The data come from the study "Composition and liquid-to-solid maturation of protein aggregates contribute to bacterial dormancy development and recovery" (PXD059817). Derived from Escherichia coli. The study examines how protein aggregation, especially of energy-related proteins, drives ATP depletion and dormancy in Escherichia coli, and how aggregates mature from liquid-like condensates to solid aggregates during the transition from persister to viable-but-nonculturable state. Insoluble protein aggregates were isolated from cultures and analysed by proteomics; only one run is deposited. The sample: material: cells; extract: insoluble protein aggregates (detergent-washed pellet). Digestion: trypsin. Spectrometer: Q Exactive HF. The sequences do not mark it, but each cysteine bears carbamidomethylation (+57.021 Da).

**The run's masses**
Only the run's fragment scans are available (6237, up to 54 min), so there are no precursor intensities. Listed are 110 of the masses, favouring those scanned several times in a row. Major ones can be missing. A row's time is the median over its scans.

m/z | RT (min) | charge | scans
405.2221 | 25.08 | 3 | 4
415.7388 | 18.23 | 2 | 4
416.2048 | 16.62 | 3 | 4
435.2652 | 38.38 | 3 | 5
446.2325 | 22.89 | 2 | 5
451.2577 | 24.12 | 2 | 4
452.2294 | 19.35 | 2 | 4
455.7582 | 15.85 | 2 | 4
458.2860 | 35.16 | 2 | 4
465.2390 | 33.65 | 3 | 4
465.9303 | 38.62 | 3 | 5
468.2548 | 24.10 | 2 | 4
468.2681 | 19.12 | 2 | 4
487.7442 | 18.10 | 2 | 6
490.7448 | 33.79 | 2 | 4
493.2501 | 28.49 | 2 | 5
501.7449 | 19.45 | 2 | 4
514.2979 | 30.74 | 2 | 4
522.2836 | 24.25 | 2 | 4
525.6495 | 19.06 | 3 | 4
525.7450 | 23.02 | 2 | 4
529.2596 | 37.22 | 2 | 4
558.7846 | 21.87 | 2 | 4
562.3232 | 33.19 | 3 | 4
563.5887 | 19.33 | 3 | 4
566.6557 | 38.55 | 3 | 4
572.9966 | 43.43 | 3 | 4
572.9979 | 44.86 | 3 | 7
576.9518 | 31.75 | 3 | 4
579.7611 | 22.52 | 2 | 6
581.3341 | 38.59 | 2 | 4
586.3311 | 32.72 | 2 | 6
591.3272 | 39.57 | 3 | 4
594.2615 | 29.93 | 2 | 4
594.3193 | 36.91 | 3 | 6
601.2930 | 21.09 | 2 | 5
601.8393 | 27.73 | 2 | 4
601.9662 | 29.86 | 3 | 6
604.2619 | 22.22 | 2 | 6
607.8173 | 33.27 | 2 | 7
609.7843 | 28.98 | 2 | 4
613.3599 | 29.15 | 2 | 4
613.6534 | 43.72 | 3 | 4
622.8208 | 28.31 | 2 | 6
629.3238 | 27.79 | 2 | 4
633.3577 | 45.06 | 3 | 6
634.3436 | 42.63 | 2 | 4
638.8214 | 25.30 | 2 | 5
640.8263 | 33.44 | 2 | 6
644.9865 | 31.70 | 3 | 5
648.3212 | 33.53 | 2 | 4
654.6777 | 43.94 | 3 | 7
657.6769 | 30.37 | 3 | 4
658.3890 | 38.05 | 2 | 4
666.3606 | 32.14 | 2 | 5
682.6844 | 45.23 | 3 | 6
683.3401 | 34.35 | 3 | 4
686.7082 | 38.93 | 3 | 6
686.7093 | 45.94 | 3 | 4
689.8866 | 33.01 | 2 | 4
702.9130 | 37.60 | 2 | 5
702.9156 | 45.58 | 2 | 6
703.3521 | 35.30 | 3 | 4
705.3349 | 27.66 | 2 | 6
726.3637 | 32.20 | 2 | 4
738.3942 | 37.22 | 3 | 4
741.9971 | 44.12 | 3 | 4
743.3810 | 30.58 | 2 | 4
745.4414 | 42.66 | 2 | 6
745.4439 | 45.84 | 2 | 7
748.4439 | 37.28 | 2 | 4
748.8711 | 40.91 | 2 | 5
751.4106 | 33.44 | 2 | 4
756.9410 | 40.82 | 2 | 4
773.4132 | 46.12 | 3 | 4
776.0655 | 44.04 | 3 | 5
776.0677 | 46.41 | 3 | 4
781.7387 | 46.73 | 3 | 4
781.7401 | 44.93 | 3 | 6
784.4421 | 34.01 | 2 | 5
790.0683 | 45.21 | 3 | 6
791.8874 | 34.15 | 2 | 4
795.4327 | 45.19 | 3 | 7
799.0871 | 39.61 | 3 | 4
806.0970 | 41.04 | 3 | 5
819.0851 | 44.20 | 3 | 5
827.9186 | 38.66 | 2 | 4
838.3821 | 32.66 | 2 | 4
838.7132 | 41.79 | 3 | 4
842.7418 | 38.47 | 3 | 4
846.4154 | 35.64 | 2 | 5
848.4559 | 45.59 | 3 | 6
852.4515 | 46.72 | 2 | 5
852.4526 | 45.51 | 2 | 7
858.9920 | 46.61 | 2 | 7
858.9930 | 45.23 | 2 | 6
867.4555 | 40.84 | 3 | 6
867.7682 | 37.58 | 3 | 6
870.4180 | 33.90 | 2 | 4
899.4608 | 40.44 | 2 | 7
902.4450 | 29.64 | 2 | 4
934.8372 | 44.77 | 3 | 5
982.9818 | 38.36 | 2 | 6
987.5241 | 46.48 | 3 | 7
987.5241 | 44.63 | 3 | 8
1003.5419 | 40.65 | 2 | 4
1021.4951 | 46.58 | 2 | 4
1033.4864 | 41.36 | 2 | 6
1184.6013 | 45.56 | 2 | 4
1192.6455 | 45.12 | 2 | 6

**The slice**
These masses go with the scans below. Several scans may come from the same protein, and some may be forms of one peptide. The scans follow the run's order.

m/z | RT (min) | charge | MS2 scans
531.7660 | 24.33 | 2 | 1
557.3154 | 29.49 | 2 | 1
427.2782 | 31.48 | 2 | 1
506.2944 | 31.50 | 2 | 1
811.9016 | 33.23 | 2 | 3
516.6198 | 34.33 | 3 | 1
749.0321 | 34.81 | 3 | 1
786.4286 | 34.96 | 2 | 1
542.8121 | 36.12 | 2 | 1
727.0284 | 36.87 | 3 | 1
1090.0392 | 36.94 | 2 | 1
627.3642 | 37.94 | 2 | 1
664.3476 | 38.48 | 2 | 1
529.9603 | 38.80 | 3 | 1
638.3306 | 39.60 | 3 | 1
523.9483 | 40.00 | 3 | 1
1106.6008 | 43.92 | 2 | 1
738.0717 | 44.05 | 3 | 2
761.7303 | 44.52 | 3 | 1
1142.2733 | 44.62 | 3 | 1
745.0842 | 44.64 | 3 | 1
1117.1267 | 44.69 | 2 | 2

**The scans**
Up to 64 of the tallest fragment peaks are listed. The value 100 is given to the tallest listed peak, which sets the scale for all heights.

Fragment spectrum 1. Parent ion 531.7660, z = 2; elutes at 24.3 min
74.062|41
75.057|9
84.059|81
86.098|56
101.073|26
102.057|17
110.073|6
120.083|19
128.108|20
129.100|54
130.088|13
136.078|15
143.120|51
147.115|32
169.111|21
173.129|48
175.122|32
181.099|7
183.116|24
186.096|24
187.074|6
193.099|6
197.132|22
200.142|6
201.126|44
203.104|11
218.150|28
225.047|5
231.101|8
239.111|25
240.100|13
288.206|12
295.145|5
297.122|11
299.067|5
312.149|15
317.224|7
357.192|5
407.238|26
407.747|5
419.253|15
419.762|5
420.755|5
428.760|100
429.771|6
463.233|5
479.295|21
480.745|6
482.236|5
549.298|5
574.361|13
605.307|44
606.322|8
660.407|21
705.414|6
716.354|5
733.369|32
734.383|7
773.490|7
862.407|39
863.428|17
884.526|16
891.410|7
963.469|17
Peak assignments: y1 +R (175.12) | y2 +I (288.21) | y3 +M (419.25) | y5 +GE (605.31) | y6 +Q (733.37) | y7 +E (862.41) | y8 +T (963.47) | y8(2+) (482.24) | b2 +VT (201.13) | y6-17 (716.35) | b2-18 (183.12) | b3-18 (312.15) | a2 (173.13) | T immonium (74.06) | L/I immonium (86.10) | Q immonium (101.07) | E immonium (102.06)
Match: VTEQGEMIR (0.99)
From: Phosphoenolpyruvate carboxylase (ppc, Q8X743)

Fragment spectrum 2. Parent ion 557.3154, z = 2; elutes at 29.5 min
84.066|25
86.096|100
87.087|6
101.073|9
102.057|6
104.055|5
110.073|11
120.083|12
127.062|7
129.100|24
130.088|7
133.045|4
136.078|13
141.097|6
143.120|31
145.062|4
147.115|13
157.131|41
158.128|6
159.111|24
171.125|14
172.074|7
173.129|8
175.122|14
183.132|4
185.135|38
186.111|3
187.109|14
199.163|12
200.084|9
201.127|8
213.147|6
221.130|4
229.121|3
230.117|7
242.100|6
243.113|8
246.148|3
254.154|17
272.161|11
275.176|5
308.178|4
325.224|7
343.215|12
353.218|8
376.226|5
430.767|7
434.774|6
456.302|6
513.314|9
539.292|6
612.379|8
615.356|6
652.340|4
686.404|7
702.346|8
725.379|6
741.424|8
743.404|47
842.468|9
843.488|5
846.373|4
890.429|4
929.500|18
Peak assignments: y1 +R (175.12) | y3 +PA (343.22) | y4 +L (456.30) | y7 +GET (743.40) | y8 +V (842.47) | y9 +S (929.50) | b3 +ALS (272.16) | b3-18 (254.15) | b4-18 (353.22) | b6-18 (539.29) | a2 (157.13) | L/I immonium (86.10) | E immonium (102.06)
Match: ALSVGETLPAR (0.99)
From: Tryptophan biosynthesis protein TrpCF (trpC, Q8X7B7)

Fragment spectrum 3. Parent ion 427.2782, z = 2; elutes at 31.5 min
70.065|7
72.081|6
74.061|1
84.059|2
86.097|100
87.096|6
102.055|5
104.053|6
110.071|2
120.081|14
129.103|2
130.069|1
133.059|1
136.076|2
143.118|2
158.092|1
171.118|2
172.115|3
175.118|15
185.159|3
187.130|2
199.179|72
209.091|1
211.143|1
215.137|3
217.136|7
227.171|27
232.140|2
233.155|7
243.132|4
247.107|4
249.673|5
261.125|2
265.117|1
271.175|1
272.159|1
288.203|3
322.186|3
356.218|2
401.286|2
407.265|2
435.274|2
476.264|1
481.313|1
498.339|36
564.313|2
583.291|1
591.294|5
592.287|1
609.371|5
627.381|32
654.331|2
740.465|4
Peak assignments: y1 +R (175.12) | y2 +I (288.20) | y3 +L (401.29) | y4 +P (498.34) | y4(2+) (249.67) | y5 +E (627.38) | y6 +I (740.47) | b3 +LIE (356.22) | y1-17 (158.09) | y2-17 (271.18) | y4-17 (481.31) | y5-18 (609.37) | a2 (199.18) | int(PL) (211.14) | int(IE-28) (215.14) | int(IE) (243.13) | P immonium (70.07) | L/I immonium (86.10) | E immonium (102.06)
Match: LIEPLIR (0.99)
From: Aminopeptidase N (pepN, P04825)

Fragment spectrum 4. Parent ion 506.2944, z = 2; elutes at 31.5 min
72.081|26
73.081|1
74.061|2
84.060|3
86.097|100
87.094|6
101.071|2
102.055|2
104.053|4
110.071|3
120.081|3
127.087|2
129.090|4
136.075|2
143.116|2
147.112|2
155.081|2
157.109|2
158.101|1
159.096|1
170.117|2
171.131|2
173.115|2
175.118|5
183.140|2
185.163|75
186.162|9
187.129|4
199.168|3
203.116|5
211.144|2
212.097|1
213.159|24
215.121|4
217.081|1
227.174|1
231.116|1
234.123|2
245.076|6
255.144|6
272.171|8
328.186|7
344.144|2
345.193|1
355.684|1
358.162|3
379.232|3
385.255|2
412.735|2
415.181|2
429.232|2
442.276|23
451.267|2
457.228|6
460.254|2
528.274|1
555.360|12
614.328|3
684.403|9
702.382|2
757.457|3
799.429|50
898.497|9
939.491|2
Peak assignments: y1 +R (175.12) | y2 +P (272.17) | y3 +L (385.26) | y4 +G (442.28) | y5 +I (555.36) | y6 +E (684.40) | y7 +D (799.43) | y8 +V (898.50) | b2 +IV (213.16) | b3 +D (328.19) | b4 +E (457.23) | y1-18 (157.11) | y2-17 (255.14) | a2 (185.16) | a4 (429.23) | int(LP) (211.14) | int(DE-28) (217.08) | int(DE) (245.08) | int(VDE) (344.14) | int(DEI) (358.16) | int(DEIG) (415.18) | V immonium (72.08) | L/I immonium (86.10) | E immonium (102.06)
Match: IVDEIGLPR (0.99)
From: Lactaldehyde dehydrogenase (aldA, P25553)

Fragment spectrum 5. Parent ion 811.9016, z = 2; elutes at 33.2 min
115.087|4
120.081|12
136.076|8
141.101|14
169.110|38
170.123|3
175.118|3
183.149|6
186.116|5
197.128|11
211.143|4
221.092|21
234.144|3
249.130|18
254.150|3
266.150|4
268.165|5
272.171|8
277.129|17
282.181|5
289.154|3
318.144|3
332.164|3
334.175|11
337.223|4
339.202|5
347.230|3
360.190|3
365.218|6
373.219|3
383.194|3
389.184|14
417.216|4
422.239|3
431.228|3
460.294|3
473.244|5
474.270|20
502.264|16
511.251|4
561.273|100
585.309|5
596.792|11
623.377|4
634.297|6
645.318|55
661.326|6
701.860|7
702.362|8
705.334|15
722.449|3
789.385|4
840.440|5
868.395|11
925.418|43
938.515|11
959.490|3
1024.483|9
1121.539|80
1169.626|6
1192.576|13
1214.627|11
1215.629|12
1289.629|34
Peak assignments: y1 +R (175.12) | y2 +P (272.17) | y3 +T (373.22) | y4 +T (474.27) | y5 +C (634.30) | y6 +A (705.33) | y7 +Y (868.40) | y8 +G (925.42) | y9 +V (1024.48) | y10 +P (1121.54) | y10(2+) (561.27) | y11 +A (1192.58) | y11(2+) (596.79) | y12 +P (1289.63) | y12(2+) (645.32) | y13(2+) +L (701.86) | b2 +YG (221.09) | b3 +L (334.18) | b4 +P (431.23) | b5 +A (502.26) | int(LP-28) (183.15) | int(PV) (197.13) | int(LP) (211.14) | int(PVG) (254.15) | int(PAP) (266.15) | int(GLP) (268.17) | int(LPA) (282.18) | int(GLPA) (339.20) | int(PAPV) (365.22) | int(PVGY) (417.22) | int(PAPVG) (422.24) | Y immonium (136.08) | y13(2+) isotope (702.36)
Match: YGLPAPVGYACTTPR (0.99)
From: Succinate--CoA ligase [ADP-forming] subunit beta (sucC, P0A838)

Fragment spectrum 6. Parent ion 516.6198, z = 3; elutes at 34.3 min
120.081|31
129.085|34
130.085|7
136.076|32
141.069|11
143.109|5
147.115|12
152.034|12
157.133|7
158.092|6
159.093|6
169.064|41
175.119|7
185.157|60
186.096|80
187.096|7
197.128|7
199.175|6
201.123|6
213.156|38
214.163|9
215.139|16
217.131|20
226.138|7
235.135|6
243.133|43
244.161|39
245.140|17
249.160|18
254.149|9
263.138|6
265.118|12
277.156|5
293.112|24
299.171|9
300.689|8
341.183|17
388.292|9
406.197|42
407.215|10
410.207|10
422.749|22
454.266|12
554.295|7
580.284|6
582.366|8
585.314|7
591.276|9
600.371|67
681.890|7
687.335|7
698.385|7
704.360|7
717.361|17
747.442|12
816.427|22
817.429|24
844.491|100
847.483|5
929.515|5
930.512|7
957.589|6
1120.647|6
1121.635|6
Peak assignments: y1 +K (147.12) | y3 +KL (388.29) | y5 +PD (600.37) | y5(2+) (300.69) | y6 +F (747.44) | y7 +P (844.49) | y7(2+) (422.75) | y8 +I (957.59) | y9 +Y (1120.65) | y11(2+) +IE (681.89) | b3 +GQI (299.17) | b5 +EY (591.28) | b6 +I (704.36) | y1-17 (130.09) | y5-18 (582.37) | b4-18 (410.21) | b6-17 (687.34) | a2 (158.09) | int(PDK) (341.18) | int(IEY) (406.20) | int(PDKL) (454.27) | int(PFPDKL) (698.39) | F immonium (120.08) | Y immonium (136.08)
Match: GQIEYIPFPDKLK (0.99)
From: ADP-L-glycero-D-manno-heptose-6-epimerase (hldD, P67911)

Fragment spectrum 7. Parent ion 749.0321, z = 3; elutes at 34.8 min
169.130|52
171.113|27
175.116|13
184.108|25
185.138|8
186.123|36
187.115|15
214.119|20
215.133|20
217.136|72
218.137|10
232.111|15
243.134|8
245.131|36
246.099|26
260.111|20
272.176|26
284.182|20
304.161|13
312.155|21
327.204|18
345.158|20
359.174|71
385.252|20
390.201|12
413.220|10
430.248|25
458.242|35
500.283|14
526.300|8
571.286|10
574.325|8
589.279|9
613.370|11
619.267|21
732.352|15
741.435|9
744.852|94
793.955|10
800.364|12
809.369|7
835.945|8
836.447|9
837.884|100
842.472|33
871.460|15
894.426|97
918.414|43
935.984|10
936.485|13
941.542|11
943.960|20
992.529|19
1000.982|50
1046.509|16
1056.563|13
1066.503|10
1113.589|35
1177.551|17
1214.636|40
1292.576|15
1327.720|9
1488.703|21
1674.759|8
Peak assignments: y1 +R (175.12) | y2 +E (304.16) | y5 +GEE (619.27) | y6 +I (732.35) | y8 +GE (918.41) | y9 +K (1046.51) | y10 +M (1177.55) | y10(2+) (589.28) | y11 +D (1292.58) | y13 +PV (1488.70) | y13(2+) (744.85) | y14(2+) +E (809.37) | y15 +G (1674.76) | y15(2+) (837.88) | y16(2+) +L (894.43) | y17(2+) +V (943.96) | y18(2+) +N (1000.98) | y19(2+) +M (1066.50) | b2 +IM (245.13) | b3 +N (359.17) | b4 +V (458.24) | y14-18(2+) (800.36) | b9-17 (936.49) | a2 (217.14) | a4 (430.25) | int(LG) (171.11) | int(KG) (186.12) | int(NV) (214.12) | int(EI) (243.13) | int(PVD) (312.16) | int(NVL) (327.20) | int(MNV) (345.16) | int(PVDMK) (571.29) | a2 isotope (218.14)
Match: IMNVLGEPVDMKGEIGEEER (0.99)
From: ATP synthase subunit beta (atpD, P0ABB6)

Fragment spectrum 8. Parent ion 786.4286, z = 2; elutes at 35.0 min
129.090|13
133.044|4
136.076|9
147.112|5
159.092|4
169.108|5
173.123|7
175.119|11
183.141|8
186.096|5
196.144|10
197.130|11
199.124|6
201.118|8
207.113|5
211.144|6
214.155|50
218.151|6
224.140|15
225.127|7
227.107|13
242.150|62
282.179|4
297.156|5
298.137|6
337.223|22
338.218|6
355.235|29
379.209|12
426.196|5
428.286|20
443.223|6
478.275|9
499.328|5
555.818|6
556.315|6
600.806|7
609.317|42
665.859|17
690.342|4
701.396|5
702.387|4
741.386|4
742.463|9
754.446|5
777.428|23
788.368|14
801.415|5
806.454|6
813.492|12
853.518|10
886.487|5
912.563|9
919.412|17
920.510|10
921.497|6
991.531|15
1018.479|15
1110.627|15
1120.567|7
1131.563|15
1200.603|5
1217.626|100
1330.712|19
Peak assignments: y1 +R (175.12) | y3 +GF (379.21) | y4 +V (478.28) | y7 +SQI (806.45) | y9 +AN (991.53) | y10 +E (1120.57) | y11 +P (1217.63) | y11(2+) (609.32) | y12 +L (1330.71) | y12(2+) (665.86) | b2 +QI (242.15) | b3 +L (355.24) | y6-17 (702.39) | y11-17 (1200.60) | y11-17(2+) (600.81) | b2-18 (224.14) | b3-18 (337.22) | a2 (214.16) | p-18(2+) (777.43) | int(LP) (211.14) | int(NSQI) (443.22)
Match: QILPEANSQIVGFR (0.99)
From: ADP-L-glycero-D-manno-heptose-6-epimerase (hldD, P67911)

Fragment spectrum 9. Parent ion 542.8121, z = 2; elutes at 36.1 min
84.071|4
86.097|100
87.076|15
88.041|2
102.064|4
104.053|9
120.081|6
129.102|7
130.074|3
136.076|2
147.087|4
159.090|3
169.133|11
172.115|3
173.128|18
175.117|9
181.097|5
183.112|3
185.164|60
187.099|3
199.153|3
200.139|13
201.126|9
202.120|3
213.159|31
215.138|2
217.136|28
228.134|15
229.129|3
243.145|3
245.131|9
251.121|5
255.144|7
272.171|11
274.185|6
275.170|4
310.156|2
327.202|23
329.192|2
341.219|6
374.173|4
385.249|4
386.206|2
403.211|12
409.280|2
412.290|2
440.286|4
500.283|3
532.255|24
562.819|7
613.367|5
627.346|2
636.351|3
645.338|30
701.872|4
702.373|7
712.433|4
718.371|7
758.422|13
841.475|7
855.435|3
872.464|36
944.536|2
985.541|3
Peak assignments: y1 +R (175.12) | y2 +P (272.17) | y3 +M (403.21) | y4 +E (532.26) | y5 +L (645.34) | y6 +L (758.42) | y7 +N (872.46) | y8 +L (985.54) | b2 +VL (213.16) | b3 +N (327.20) | b4 +L (440.29) | y2-17 (255.14) | y7-17 (855.44) | a2 (185.16) | a4 (412.29) | int(LN-28) (200.14) | int(LN) (228.13) | int(LNL) (341.22) | L/I immonium (86.10) | M immonium (104.05)
Match: VLNLLEMPR (0.99)
From: Arginine transport ATP-binding protein ArtP (artP, P0AAF8)
Further peaks fit a co-eluting peptide: MLEVLDIPR, 2+, precursor 543.30. Ions: b2 (245.13) | b3 (374.17) | y4 (500.28) | y5 (613.37) | y6 (712.43) | y7 (841.48)

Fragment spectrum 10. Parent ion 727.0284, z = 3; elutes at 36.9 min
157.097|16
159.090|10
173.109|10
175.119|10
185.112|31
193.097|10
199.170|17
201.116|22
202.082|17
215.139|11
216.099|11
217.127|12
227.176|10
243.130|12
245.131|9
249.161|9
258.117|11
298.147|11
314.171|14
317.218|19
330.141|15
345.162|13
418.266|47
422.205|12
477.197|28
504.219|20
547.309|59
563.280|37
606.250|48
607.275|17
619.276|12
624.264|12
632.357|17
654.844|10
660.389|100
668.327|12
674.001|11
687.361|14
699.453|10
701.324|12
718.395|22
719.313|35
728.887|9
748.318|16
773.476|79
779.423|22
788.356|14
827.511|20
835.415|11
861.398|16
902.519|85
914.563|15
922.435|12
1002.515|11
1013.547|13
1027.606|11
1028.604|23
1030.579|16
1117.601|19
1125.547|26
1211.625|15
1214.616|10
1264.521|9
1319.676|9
Peak assignments: y3 +GIK (317.22) | y4 +T (418.27) | y5 +E (547.31) | y6 +L (660.39) | y7 +L (773.48) | y8 +E (902.52) | y9 +Q (1030.58) | y10 +S (1117.60) | b6 (619.28) | b7 +E (748.32) | b8 +L (861.40) | y9-17 (1013.55) | y11-17 (1214.62) | int(NSQ) (330.14) | int(PSYE) (477.20)
Match: AAPSYEELSNSQELLETGIK (0.99)
From: ATP synthase subunit beta (atpD, P0ABB6)

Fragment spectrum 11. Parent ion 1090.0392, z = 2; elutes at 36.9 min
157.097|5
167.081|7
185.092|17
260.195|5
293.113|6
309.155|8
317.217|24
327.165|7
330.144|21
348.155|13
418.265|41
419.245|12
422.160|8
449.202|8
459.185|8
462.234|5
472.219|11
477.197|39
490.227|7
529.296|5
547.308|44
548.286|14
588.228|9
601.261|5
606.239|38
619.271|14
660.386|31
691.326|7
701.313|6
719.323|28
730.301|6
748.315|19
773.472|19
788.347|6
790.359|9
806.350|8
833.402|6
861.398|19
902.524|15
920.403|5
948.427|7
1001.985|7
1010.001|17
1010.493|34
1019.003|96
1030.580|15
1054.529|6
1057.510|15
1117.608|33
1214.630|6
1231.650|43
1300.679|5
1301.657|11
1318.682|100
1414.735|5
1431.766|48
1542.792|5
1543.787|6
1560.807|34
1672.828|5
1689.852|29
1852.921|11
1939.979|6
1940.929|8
The same neutral mass as scan 10, in a different charge state and at about the same time. Recurring here: scan 10's y3, y4, y5, y6, y7, y8, y9 and y10.
Peak assignments: y2 +IK (260.20) | y3 +G (317.22) | y4 +T (418.27) | y5 +E (547.31) | y6 +L (660.39) | y7 +L (773.47) | y8 +E (902.52) | y9 +Q (1030.58) | y10 +S (1117.61) | y11 +N (1231.65) | y12 +S (1318.68) | y13 +L (1431.77) | y14 +E (1560.81) | y15 +E (1689.85) | y16 +Y (1852.92) | y18(2+) +PS (1019.00) | y19(2+) +A (1054.53) | b4 (327.17) | b5 +Y (490.23) | b6 +E (619.27) | b7 +E (748.32) | b8 +L (861.40) | b9 +S (948.43) | y5-18 (529.30) | y11-17 (1214.63) | y12-18 (1300.68) | y12-17 (1301.66) | y13-17 (1414.74) | y14-18 (1542.79) | y14-17 (1543.79) | y15-17 (1672.83) | y18-18(2+) (1010.00) | y18-17(2+) (1010.49) | b4-18 (309.16) | b5-18 (472.22) | b6-18 (601.26) | b7-18 (730.30) | a5 (462.23) | a8 (833.40) | int(PS-28) (157.10) | int(PS-18) (167.08) | int(PS) (185.09) | int(YE) (293.11) | int(PSY-18) (330.14) | int(PSY) (348.16) | int(NSQE) (459.19) | int(PSYE) (477.20) | int(PSYEE) (606.24) | int(PSYEEL) (719.32)
Match: AAPSYEELSNSQELLETGIK (0.99)
From: ATP synthase subunit beta (atpD, P0ABB6)

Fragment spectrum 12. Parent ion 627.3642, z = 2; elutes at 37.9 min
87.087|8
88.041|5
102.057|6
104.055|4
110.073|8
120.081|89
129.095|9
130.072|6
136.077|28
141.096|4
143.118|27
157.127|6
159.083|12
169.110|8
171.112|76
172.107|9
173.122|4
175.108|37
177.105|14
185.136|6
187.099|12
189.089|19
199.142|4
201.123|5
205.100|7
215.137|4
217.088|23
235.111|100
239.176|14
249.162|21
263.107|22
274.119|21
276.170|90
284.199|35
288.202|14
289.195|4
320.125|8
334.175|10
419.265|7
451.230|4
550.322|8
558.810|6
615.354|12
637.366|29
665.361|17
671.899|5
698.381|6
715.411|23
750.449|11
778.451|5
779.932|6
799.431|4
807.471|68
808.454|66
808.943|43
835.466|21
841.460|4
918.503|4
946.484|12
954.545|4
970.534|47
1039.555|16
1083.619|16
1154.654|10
Peak assignments: y5 (637.37) | y6 +I (750.45) | y7 +G (807.47) | y8 +Y (970.53) | y9 +L (1083.62) | y10 +A (1154.65) | b2 +VA (171.11) | b3 +L (284.20) | a2 (143.12) | int(LYG) (334.18) | Y immonium (136.08)
Match: VALYGISYLVR (0.99)
From: PFL-like enzyme TdcE (tdcE, P42632)
Further peaks fit a co-eluting peptide: SEGFGITLFER, 2+, precursor 628.32. Ions: y3 (451.23) | y5 (665.36) | y7 (835.47) | y9 (1039.56)

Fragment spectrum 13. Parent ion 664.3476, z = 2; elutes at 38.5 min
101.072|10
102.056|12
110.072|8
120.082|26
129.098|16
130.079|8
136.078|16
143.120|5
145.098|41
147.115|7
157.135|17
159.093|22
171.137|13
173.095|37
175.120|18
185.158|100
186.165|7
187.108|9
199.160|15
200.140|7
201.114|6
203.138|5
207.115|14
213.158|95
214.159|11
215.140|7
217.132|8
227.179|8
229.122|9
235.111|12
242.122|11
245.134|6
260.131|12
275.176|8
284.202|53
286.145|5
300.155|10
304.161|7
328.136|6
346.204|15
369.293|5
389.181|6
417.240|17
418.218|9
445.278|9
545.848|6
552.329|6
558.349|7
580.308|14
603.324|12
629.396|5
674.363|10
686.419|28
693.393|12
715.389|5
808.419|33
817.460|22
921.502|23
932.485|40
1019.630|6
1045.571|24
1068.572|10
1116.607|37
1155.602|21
Peak assignments: y1 +R (175.12) | y2 +E (304.16) | y4 +YI (580.31) | y5 +I (693.39) | y6 +D (808.42) | y7 +L (921.50) | y8 +F (1068.57) | y9 +S (1155.60) | b4-18 (389.18) | a2 (145.10) | E immonium (102.06) | F immonium (120.08) | Y immonium (136.08)
Match: TASFLDIYIER (0.99)
From: PFL-like enzyme TdcE (tdcE, P42632)
Further peaks fit a co-eluting peptide: VLALDMGALVAGAK, 2+, precursor 664.88. Ions: b2 (213.16) | y5 (445.28) | y7 (629.40) | y8 (686.42) | y9 (817.46) | y10 (932.49) | y11 (1045.57) | y12 (1116.61)

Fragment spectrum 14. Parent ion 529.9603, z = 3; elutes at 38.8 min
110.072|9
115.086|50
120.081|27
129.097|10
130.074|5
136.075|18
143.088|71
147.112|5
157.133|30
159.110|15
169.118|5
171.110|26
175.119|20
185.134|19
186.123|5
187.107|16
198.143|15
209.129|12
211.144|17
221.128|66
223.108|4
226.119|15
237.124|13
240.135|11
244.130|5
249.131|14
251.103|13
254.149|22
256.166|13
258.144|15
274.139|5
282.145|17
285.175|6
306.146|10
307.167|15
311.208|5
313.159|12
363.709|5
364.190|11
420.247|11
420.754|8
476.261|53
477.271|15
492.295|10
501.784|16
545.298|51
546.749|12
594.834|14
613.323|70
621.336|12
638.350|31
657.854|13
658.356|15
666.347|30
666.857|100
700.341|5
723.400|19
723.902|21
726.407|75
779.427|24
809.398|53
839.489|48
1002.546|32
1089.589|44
Peak assignments: y1 +R (175.12) | y4 +GLM (476.26) | y5 +H (613.32) | y5(2+) (307.17) | y6 +I (726.41) | y6(2+) (363.71) | y7 +I (839.49) | y7(2+) (420.25) | y8 +Y (1002.55) | y8(2+) (501.78) | y9 +S (1089.59) | y9(2+) (545.30) | y10(2+) +V (594.83) | y11(2+) +S (638.35) | y12(2+) +G (666.86) | y13(2+) +L (723.40) | b3 +AAL (256.17) | y12-18(2+) (657.85) | y12-17(2+) (658.36) | a2 (115.09) | int(SV) (187.11) | int(SY-28) (223.11) | int(GSV-18) (226.12) | int(LGS-18) (240.14) | int(GSV) (244.13) | int(SY) (251.10) | int(LGS) (258.14) | int(SVS) (274.14) | int(SYII) (477.27) | H immonium (110.07) | Y immonium (136.08) | y13(2+) isotope (723.90)
Match: AALGSVSYIIHGLMR (0.99)
From: Lipid kinase YegS (yegS, P76407)

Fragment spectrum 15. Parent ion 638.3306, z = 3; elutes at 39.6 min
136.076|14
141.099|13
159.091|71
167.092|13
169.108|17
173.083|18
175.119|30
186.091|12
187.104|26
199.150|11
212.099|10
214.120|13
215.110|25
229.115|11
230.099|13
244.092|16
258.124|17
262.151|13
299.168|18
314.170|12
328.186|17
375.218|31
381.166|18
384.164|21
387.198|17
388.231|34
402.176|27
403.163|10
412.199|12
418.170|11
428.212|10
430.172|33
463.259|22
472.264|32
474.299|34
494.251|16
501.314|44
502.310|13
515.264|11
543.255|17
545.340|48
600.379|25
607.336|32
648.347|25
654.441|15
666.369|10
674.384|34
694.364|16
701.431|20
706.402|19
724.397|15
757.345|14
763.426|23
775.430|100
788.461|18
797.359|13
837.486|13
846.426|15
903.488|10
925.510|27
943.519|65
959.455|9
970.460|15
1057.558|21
Peak assignments: y1 +R (175.12) | y2 +S (262.15) | y4 +VI (474.30) | y5 +A (545.34) | y6 +E (674.38) | y7 +T (775.43) | y9 +PA (943.52) | y9(2+) (472.26) | y10 +N (1057.56) | b3 +GDA (244.09) | b4 +W (430.17) | b5 +I (543.26) | b7 +DV (757.35) | b9 +VN (970.46) | y9-18 (925.51) | y9-18(2+) (463.26) | a4 (402.18) | a5 (515.26) | int(VN) (214.12) | int(AW) (258.12) | int(DVV) (314.17) | int(IDV) (328.19) | int(DVVN) (428.21) | W immonium (159.09)
Match: GDAWIDVVNPATEAVISR (0.99)
From: Lactaldehyde dehydrogenase (aldA, P25553)

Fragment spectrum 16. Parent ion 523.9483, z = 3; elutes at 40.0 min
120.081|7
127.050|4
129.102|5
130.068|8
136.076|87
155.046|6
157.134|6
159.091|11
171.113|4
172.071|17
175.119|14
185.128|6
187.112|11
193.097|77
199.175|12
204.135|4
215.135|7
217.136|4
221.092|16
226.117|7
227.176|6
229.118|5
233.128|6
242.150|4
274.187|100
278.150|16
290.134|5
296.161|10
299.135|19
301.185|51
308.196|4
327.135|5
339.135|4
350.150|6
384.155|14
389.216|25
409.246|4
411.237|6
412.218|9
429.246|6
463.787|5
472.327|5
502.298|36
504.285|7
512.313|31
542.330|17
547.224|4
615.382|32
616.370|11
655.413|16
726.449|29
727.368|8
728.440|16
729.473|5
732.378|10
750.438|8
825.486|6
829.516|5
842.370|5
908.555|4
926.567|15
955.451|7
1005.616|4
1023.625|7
Peak assignments: y1 +R (175.12) | y2 +V (274.19) | y3 +D (389.22) | y4 +L (502.30) | y5 +L (615.38) | y5(2+) (308.20) | y7 +TL (829.52) | y8 +P (926.57) | y8(2+) (463.79) | y9 +P (1023.63) | y9(2+) (512.31) | b2 +GY (221.09) | b3 +Y (384.16) | b4 +Y (547.22) | b7 +PPT (842.37) | b8 +L (955.45) | y8-18 (908.56) | y9-18 (1005.62) | a2 (193.10) | int(LL) (227.18) | int(LD) (229.12) | int(PPT-18) (278.15) | int(PPT) (296.16) | int(YY) (327.14) | int(PPTL) (409.25) | Y immonium (136.08)
Match: GYYYPPTLLLDVR (0.99)
From: Lactaldehyde dehydrogenase (aldA, P25553)

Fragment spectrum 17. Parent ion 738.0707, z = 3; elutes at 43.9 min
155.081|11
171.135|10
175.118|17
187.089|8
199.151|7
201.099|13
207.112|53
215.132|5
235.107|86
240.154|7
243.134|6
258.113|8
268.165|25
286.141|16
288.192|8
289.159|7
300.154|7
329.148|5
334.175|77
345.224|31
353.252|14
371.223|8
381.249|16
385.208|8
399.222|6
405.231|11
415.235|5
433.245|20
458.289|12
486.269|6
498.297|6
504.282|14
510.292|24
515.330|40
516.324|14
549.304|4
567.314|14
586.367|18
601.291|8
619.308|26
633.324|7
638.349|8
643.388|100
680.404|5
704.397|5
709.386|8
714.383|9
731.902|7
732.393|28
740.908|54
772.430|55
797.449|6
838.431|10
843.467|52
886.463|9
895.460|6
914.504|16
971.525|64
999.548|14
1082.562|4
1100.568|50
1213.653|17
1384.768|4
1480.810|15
Peak assignments: y1 +R (175.12) | y3 +GI (345.22) | y5 +GL (515.33) | y6 +A (586.37) | y7 +G (643.39) | y8 +E (772.43) | y9 +A (843.47) | y10 +A (914.50) | y11 +G (971.53) | y11(2+) (486.27) | y12 +E (1100.57) | y13 +I (1213.65) | y16 +PGL (1480.81) | y16(2+) (740.91) | y17(2+) +I (797.45) | b2 +SF (235.11) | b3 +V (334.18) | b4 +V (433.25) | b5 +A (504.28) | b6 +D (619.31) | b7 +I (732.39) | b9 +PG (886.46) | b10 +L (999.55) | y12-18 (1082.56) | y16-18(2+) (731.90) | b4-18 (415.24) | b6-18 (601.29) | b7-18 (714.38) | a2 (207.11) | a7 (704.40) | int(PG) (155.08) | int(IE) (243.13) | int(IPG) (268.17) | int(VAD) (286.14) | int(ADI) (300.15) | int(IPGL) (381.25) | int(VVAD) (385.21) | int(VADI) (399.22) | int(PGLIE) (510.29) | int(PGLIEG) (567.31)
Match: SFVVADIPGLIEGAAEGAGLGIR (0.99)
From: GTPase ObgE/CgtA (obgE, P42641) (or a close relative)

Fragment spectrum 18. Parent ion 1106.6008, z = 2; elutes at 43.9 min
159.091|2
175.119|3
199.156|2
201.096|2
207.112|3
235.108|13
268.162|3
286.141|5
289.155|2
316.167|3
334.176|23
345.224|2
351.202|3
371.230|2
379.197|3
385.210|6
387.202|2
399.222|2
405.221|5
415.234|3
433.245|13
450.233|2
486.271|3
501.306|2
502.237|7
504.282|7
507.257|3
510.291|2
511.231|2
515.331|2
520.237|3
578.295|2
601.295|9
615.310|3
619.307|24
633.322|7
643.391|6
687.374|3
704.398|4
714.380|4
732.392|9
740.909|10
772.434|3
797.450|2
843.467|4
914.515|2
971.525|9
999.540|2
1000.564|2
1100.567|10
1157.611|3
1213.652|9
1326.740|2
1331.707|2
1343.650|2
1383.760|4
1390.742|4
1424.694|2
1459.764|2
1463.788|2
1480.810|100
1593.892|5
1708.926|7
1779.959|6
The same neutral mass as scan 17, in a different charge state and at about the same time. Shared peaks include that scan's y9, y11, y11(2+), y12, y13, y16, y16(2+) and y17(2+).
Peak assignments: y1 +R (175.12) | y3 +GI (345.22) | y5 +GL (515.33) | y7 +GA (643.39) | y8 +E (772.43) | y9 +A (843.47) | y11 +GA (971.53) | y11(2+) (486.27) | y12 +E (1100.57) | y13 +I (1213.65) | y14 +L (1326.74) | y15 +G (1383.76) | y16 +P (1480.81) | y16(2+) (740.91) | y17 +I (1593.89) | y17(2+) (797.45) | y18 +D (1708.93) | y19 +A (1779.96) | b2 +SF (235.11) | b3 +V (334.18) | b4 +V (433.25) | b5 +A (504.28) | b6 +D (619.31) | b7 +I (732.39) | y16-17 (1463.79) | b3-18 (316.17) | b4-18 (415.23) | b6-18 (601.30) | b7-18 (714.38) | a2 (207.11) | a7 (704.40) | int(VAD) (286.14) | int(VVAD) (385.21) | int(VADI) (399.22) | int(PGLIE) (510.29)
Match: SFVVADIPGLIEGAAEGAGLGIR (0.99)
From: GTPase ObgE/CgtA (obgE, P42641) (or a close relative)

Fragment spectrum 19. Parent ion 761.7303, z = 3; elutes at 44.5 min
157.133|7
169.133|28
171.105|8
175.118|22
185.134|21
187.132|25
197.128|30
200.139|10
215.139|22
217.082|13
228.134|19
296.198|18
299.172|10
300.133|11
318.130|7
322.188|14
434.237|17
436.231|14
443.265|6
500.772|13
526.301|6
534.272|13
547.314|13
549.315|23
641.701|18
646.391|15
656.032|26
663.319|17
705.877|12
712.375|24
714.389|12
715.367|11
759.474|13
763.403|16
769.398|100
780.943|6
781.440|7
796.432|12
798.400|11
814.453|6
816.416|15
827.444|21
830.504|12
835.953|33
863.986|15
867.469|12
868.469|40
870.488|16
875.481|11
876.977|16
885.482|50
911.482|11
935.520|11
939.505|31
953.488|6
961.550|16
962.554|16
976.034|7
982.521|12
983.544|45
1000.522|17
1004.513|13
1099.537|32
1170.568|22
Peak assignments: y1 +R (175.12) | y2 +F (322.19) | y3 +N (436.23) | y4 +L (549.32) | y5 +Y (712.38) | y6 +G (769.40) | y7 +V (868.47) | y8 +A (939.51) | y9 +C (1099.54) | y10 +A (1170.57) | y16(2+) (876.98) | y18(2+) +VN (983.54) | b2 +TD (217.08) | b3 +T (318.13) | b7 (715.37) | b8 +T (816.42) | b10 +IA (1000.52) | b8-18 (798.40) | b9-18 (911.48) | b10-18 (982.52) | int(TI-18) (197.13) | int(NL-28) (200.14) | int(TI) (215.14) | int(NL) (228.13) | int(NLA) (299.17)
Match: TDTVNLATIAIACAVGYLNFR (0.99)
From: Uncharacterized GST-like protein YibF (yibF, P0ACA1)

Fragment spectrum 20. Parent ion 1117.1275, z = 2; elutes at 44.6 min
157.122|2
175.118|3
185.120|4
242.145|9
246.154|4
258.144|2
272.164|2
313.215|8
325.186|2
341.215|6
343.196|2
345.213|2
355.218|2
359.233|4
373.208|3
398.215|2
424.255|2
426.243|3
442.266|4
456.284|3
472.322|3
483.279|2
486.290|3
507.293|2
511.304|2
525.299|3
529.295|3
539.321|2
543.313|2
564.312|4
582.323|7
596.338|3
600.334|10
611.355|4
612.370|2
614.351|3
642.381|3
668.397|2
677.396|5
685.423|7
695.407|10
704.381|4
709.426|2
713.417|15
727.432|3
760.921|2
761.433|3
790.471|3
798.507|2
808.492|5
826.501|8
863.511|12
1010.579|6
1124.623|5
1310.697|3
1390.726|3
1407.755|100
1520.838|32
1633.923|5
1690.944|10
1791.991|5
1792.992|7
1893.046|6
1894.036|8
Peak assignments: y1 +R (175.12) | y2 +A (246.15) | y4 +LI (472.32) | y7 +PFF (863.51) | y8 +F (1010.58) | y9 +N (1124.62) | y10 +W (1310.70) | y11 +P (1407.76) | y11(2+) (704.38) | y12 +L (1520.84) | y12(2+) (760.92) | y13 +I (1633.92) | y14 +G (1690.94) | y15 +T (1791.99) | y16 +T (1893.05) | b4 (341.22) | b5 +T (442.27) | b6 +T (543.31) | b7 +G (600.33) | b8 +I (713.42) | b9 +L (826.50) | y11-17 (1390.73) | b5-18 (424.26) | b6-18 (525.30) | b7-18 (582.32) | b8-18 (695.41) | b9-18 (808.49) | a8 (685.42) | a9 (798.51) | int(GVT) (258.14) | int(TTGI) (373.21) | y15 isotope (1792.99) | y16 isotope (1894.04)
Match: ALGVTTGILPWNFPFFLIAR (0.99)
From: Lactaldehyde dehydrogenase (aldA, P25553)

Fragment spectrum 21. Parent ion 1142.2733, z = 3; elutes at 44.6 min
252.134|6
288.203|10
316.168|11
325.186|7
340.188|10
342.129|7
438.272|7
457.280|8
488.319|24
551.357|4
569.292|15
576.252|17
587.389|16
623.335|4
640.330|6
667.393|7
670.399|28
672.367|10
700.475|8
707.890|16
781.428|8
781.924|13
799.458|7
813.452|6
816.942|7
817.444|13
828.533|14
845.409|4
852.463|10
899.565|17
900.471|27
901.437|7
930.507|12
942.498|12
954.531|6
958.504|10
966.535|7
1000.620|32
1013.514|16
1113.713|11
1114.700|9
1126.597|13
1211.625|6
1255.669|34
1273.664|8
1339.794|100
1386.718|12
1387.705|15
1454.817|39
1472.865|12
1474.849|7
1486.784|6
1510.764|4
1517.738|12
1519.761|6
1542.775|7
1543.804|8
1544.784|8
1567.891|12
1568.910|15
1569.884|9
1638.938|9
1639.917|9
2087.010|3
Peak assignments: y2 +IR (288.20) | y4 +SI (488.32) | y5 +V (587.39) | y6 +I (700.48) | y7 +Q (828.53) | y8 +A (899.57) | y9 +T (1000.62) | y12 +PEI (1339.79) | y12(2+) (670.40) | y13 +D (1454.82) | y14 +L (1567.89) | y15 +A (1638.94) | y18(2+) +PTA (954.53) | b3 +ALM (316.17) | b5 +ME (576.25) | b9 (1013.51) | b10 +L (1126.60) | b11 +F (1273.66) | b13 +DE (1517.74) | b11-18 (1255.67) | int(PQV) (325.19) | int(PEI) (340.19) | int(DEP) (342.13) | int(PQVL) (438.27) | int(PQVLL) (551.36) | int(PTAALD) (569.29) | int(PEITAQ) (640.33)
Match: ALMMEPQVLLFDEPTAALDPEITAQIVSIIR (0.99)
From: Arginine transport ATP-binding protein ArtP (artP, P0AAF8)

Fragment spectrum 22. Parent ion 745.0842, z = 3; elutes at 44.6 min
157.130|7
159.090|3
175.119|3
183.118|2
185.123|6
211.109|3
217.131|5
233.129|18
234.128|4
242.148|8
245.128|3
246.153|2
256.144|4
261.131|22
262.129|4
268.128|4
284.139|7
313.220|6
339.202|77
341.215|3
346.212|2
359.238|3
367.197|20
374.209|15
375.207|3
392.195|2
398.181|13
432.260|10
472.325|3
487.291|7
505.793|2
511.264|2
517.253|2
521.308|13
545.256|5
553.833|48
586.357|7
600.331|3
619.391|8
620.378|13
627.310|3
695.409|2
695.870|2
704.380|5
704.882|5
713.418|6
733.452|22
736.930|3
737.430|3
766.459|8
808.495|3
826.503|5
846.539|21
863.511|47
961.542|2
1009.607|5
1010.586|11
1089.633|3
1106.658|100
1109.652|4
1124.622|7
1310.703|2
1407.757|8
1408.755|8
The same neutral mass as scan 20, at another charge and at about the same time. Shared peaks include scan 20's y2, y4, y7, y8, y9, y10, y11 and y11(2+).
Peak assignments: y1 +R (175.12) | y2 +A (246.15) | y3 +I (359.24) | y4 +L (472.33) | y5 +F (619.39) | y6 +F (766.46) | y7 +P (863.51) | y7(2+) (432.26) | y8 +F (1010.59) | y8(2+) (505.79) | y9 +N (1124.62) | y10 +W (1310.70) | y11 +P (1407.76) | y11(2+) (704.38) | b3 +ALG (242.15) | b4 +V (341.22) | b7 +TTG (600.33) | b8 +I (713.42) | b9 +L (826.50) | y11-17(2+) (695.87) | b8-18 (695.41) | b9-18 (808.50) | a4 (313.22) | int(FPF) (392.20) | int(PWN) (398.18) | int(LPWN) (511.26) | W immonium (159.09) | y11(2+) isotope (704.88) | y11 isotope (1408.76)
Match: ALGVTTGILPWNFPFFLIAR (0.99)
From: Lactaldehyde dehydrogenase (aldA, P25553)
Further peaks fit a co-eluting peptide: QVGVPYIIVFLNK, 2+, precursor 745.44. Ions: y4 (521.31) | y5 (620.38) | y7 (846.54) | y8 (1009.61) | y9 (1106.66)

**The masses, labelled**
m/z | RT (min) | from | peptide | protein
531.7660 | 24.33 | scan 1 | VTEQGEMIR | ppc
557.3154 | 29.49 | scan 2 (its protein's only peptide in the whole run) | ALSVGETLPAR | trpC (rests on one peptide)
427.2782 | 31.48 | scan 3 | LIEPLIR | pepN
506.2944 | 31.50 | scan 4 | IVDEIGLPR | aldA
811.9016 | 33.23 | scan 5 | YGLPAPVGYACTTPR | sucC
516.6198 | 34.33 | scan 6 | GQIEYIPFPDKLK | hldD
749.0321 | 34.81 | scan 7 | IMNVLGEPVDMKGEIGEEER | atpD
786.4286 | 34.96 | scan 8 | QILPEANSQIVGFR | hldD
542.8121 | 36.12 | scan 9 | VLNLLEMPR | artP
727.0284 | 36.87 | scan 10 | AAPSYEELSNSQELLETGIK | atpD
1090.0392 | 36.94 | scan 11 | AAPSYEELSNSQELLETGIK | atpD
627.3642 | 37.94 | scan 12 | VALYGISYLVR | tdcE
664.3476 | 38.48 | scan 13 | TASFLDIYIER | tdcE
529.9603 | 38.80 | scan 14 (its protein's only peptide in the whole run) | AALGSVSYIIHGLMR | yegS (rests on one peptide)
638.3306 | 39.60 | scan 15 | GDAWIDVVNPATEAVISR | aldA
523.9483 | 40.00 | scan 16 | GYYYPPTLLLDVR | aldA
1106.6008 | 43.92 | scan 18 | SFVVADIPGLIEGAAEGAGLGIR | obgE (or a close relative)
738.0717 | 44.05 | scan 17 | SFVVADIPGLIEGAAEGAGLGIR | obgE (or a close relative)
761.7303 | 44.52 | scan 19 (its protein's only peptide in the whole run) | TDTVNLATIAIACAVGYLNFR | yibF (rests on one peptide)
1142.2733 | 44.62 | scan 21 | ALMMEPQVLLFDEPTAALDPEITAQIVSIIR | artP
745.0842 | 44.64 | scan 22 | ALGVTTGILPWNFPFFLIAR | aldA
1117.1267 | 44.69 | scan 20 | ALGVTTGILPWNFPFFLIAR | aldA

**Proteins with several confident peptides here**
- Scans 4, 15, 16, 20 and 22: 4 peptides of Lactaldehyde dehydrogenase (aldA, P25553). These scans cover residues 20-37, 142-161, 191-199 and 362-374 of its 479 residues.
- Scans 6 and 8: 2 peptides of ADP-L-glycero-D-manno-heptose-6-epimerase (hldD, P67911). These scans cover residues 153-166 and 257-269 of its 310 residues.
- Scans 7, 10 and 11: 2 peptides of ATP synthase subunit beta (atpD, P0ABB6). These scans cover residues 88-107 and 113-132 of its 460 residues.
- Scans 9 and 21: 2 peptides of Arginine transport ATP-binding protein ArtP (artP, P0AAF8). These scans cover residues 47-55 and 155-185 of its 242 residues.
- Scans 12 and 13: 2 peptides of PFL-like enzyme TdcE (tdcE, P42632). These scans cover residues 189-199 and 284-294 of its 764 residues.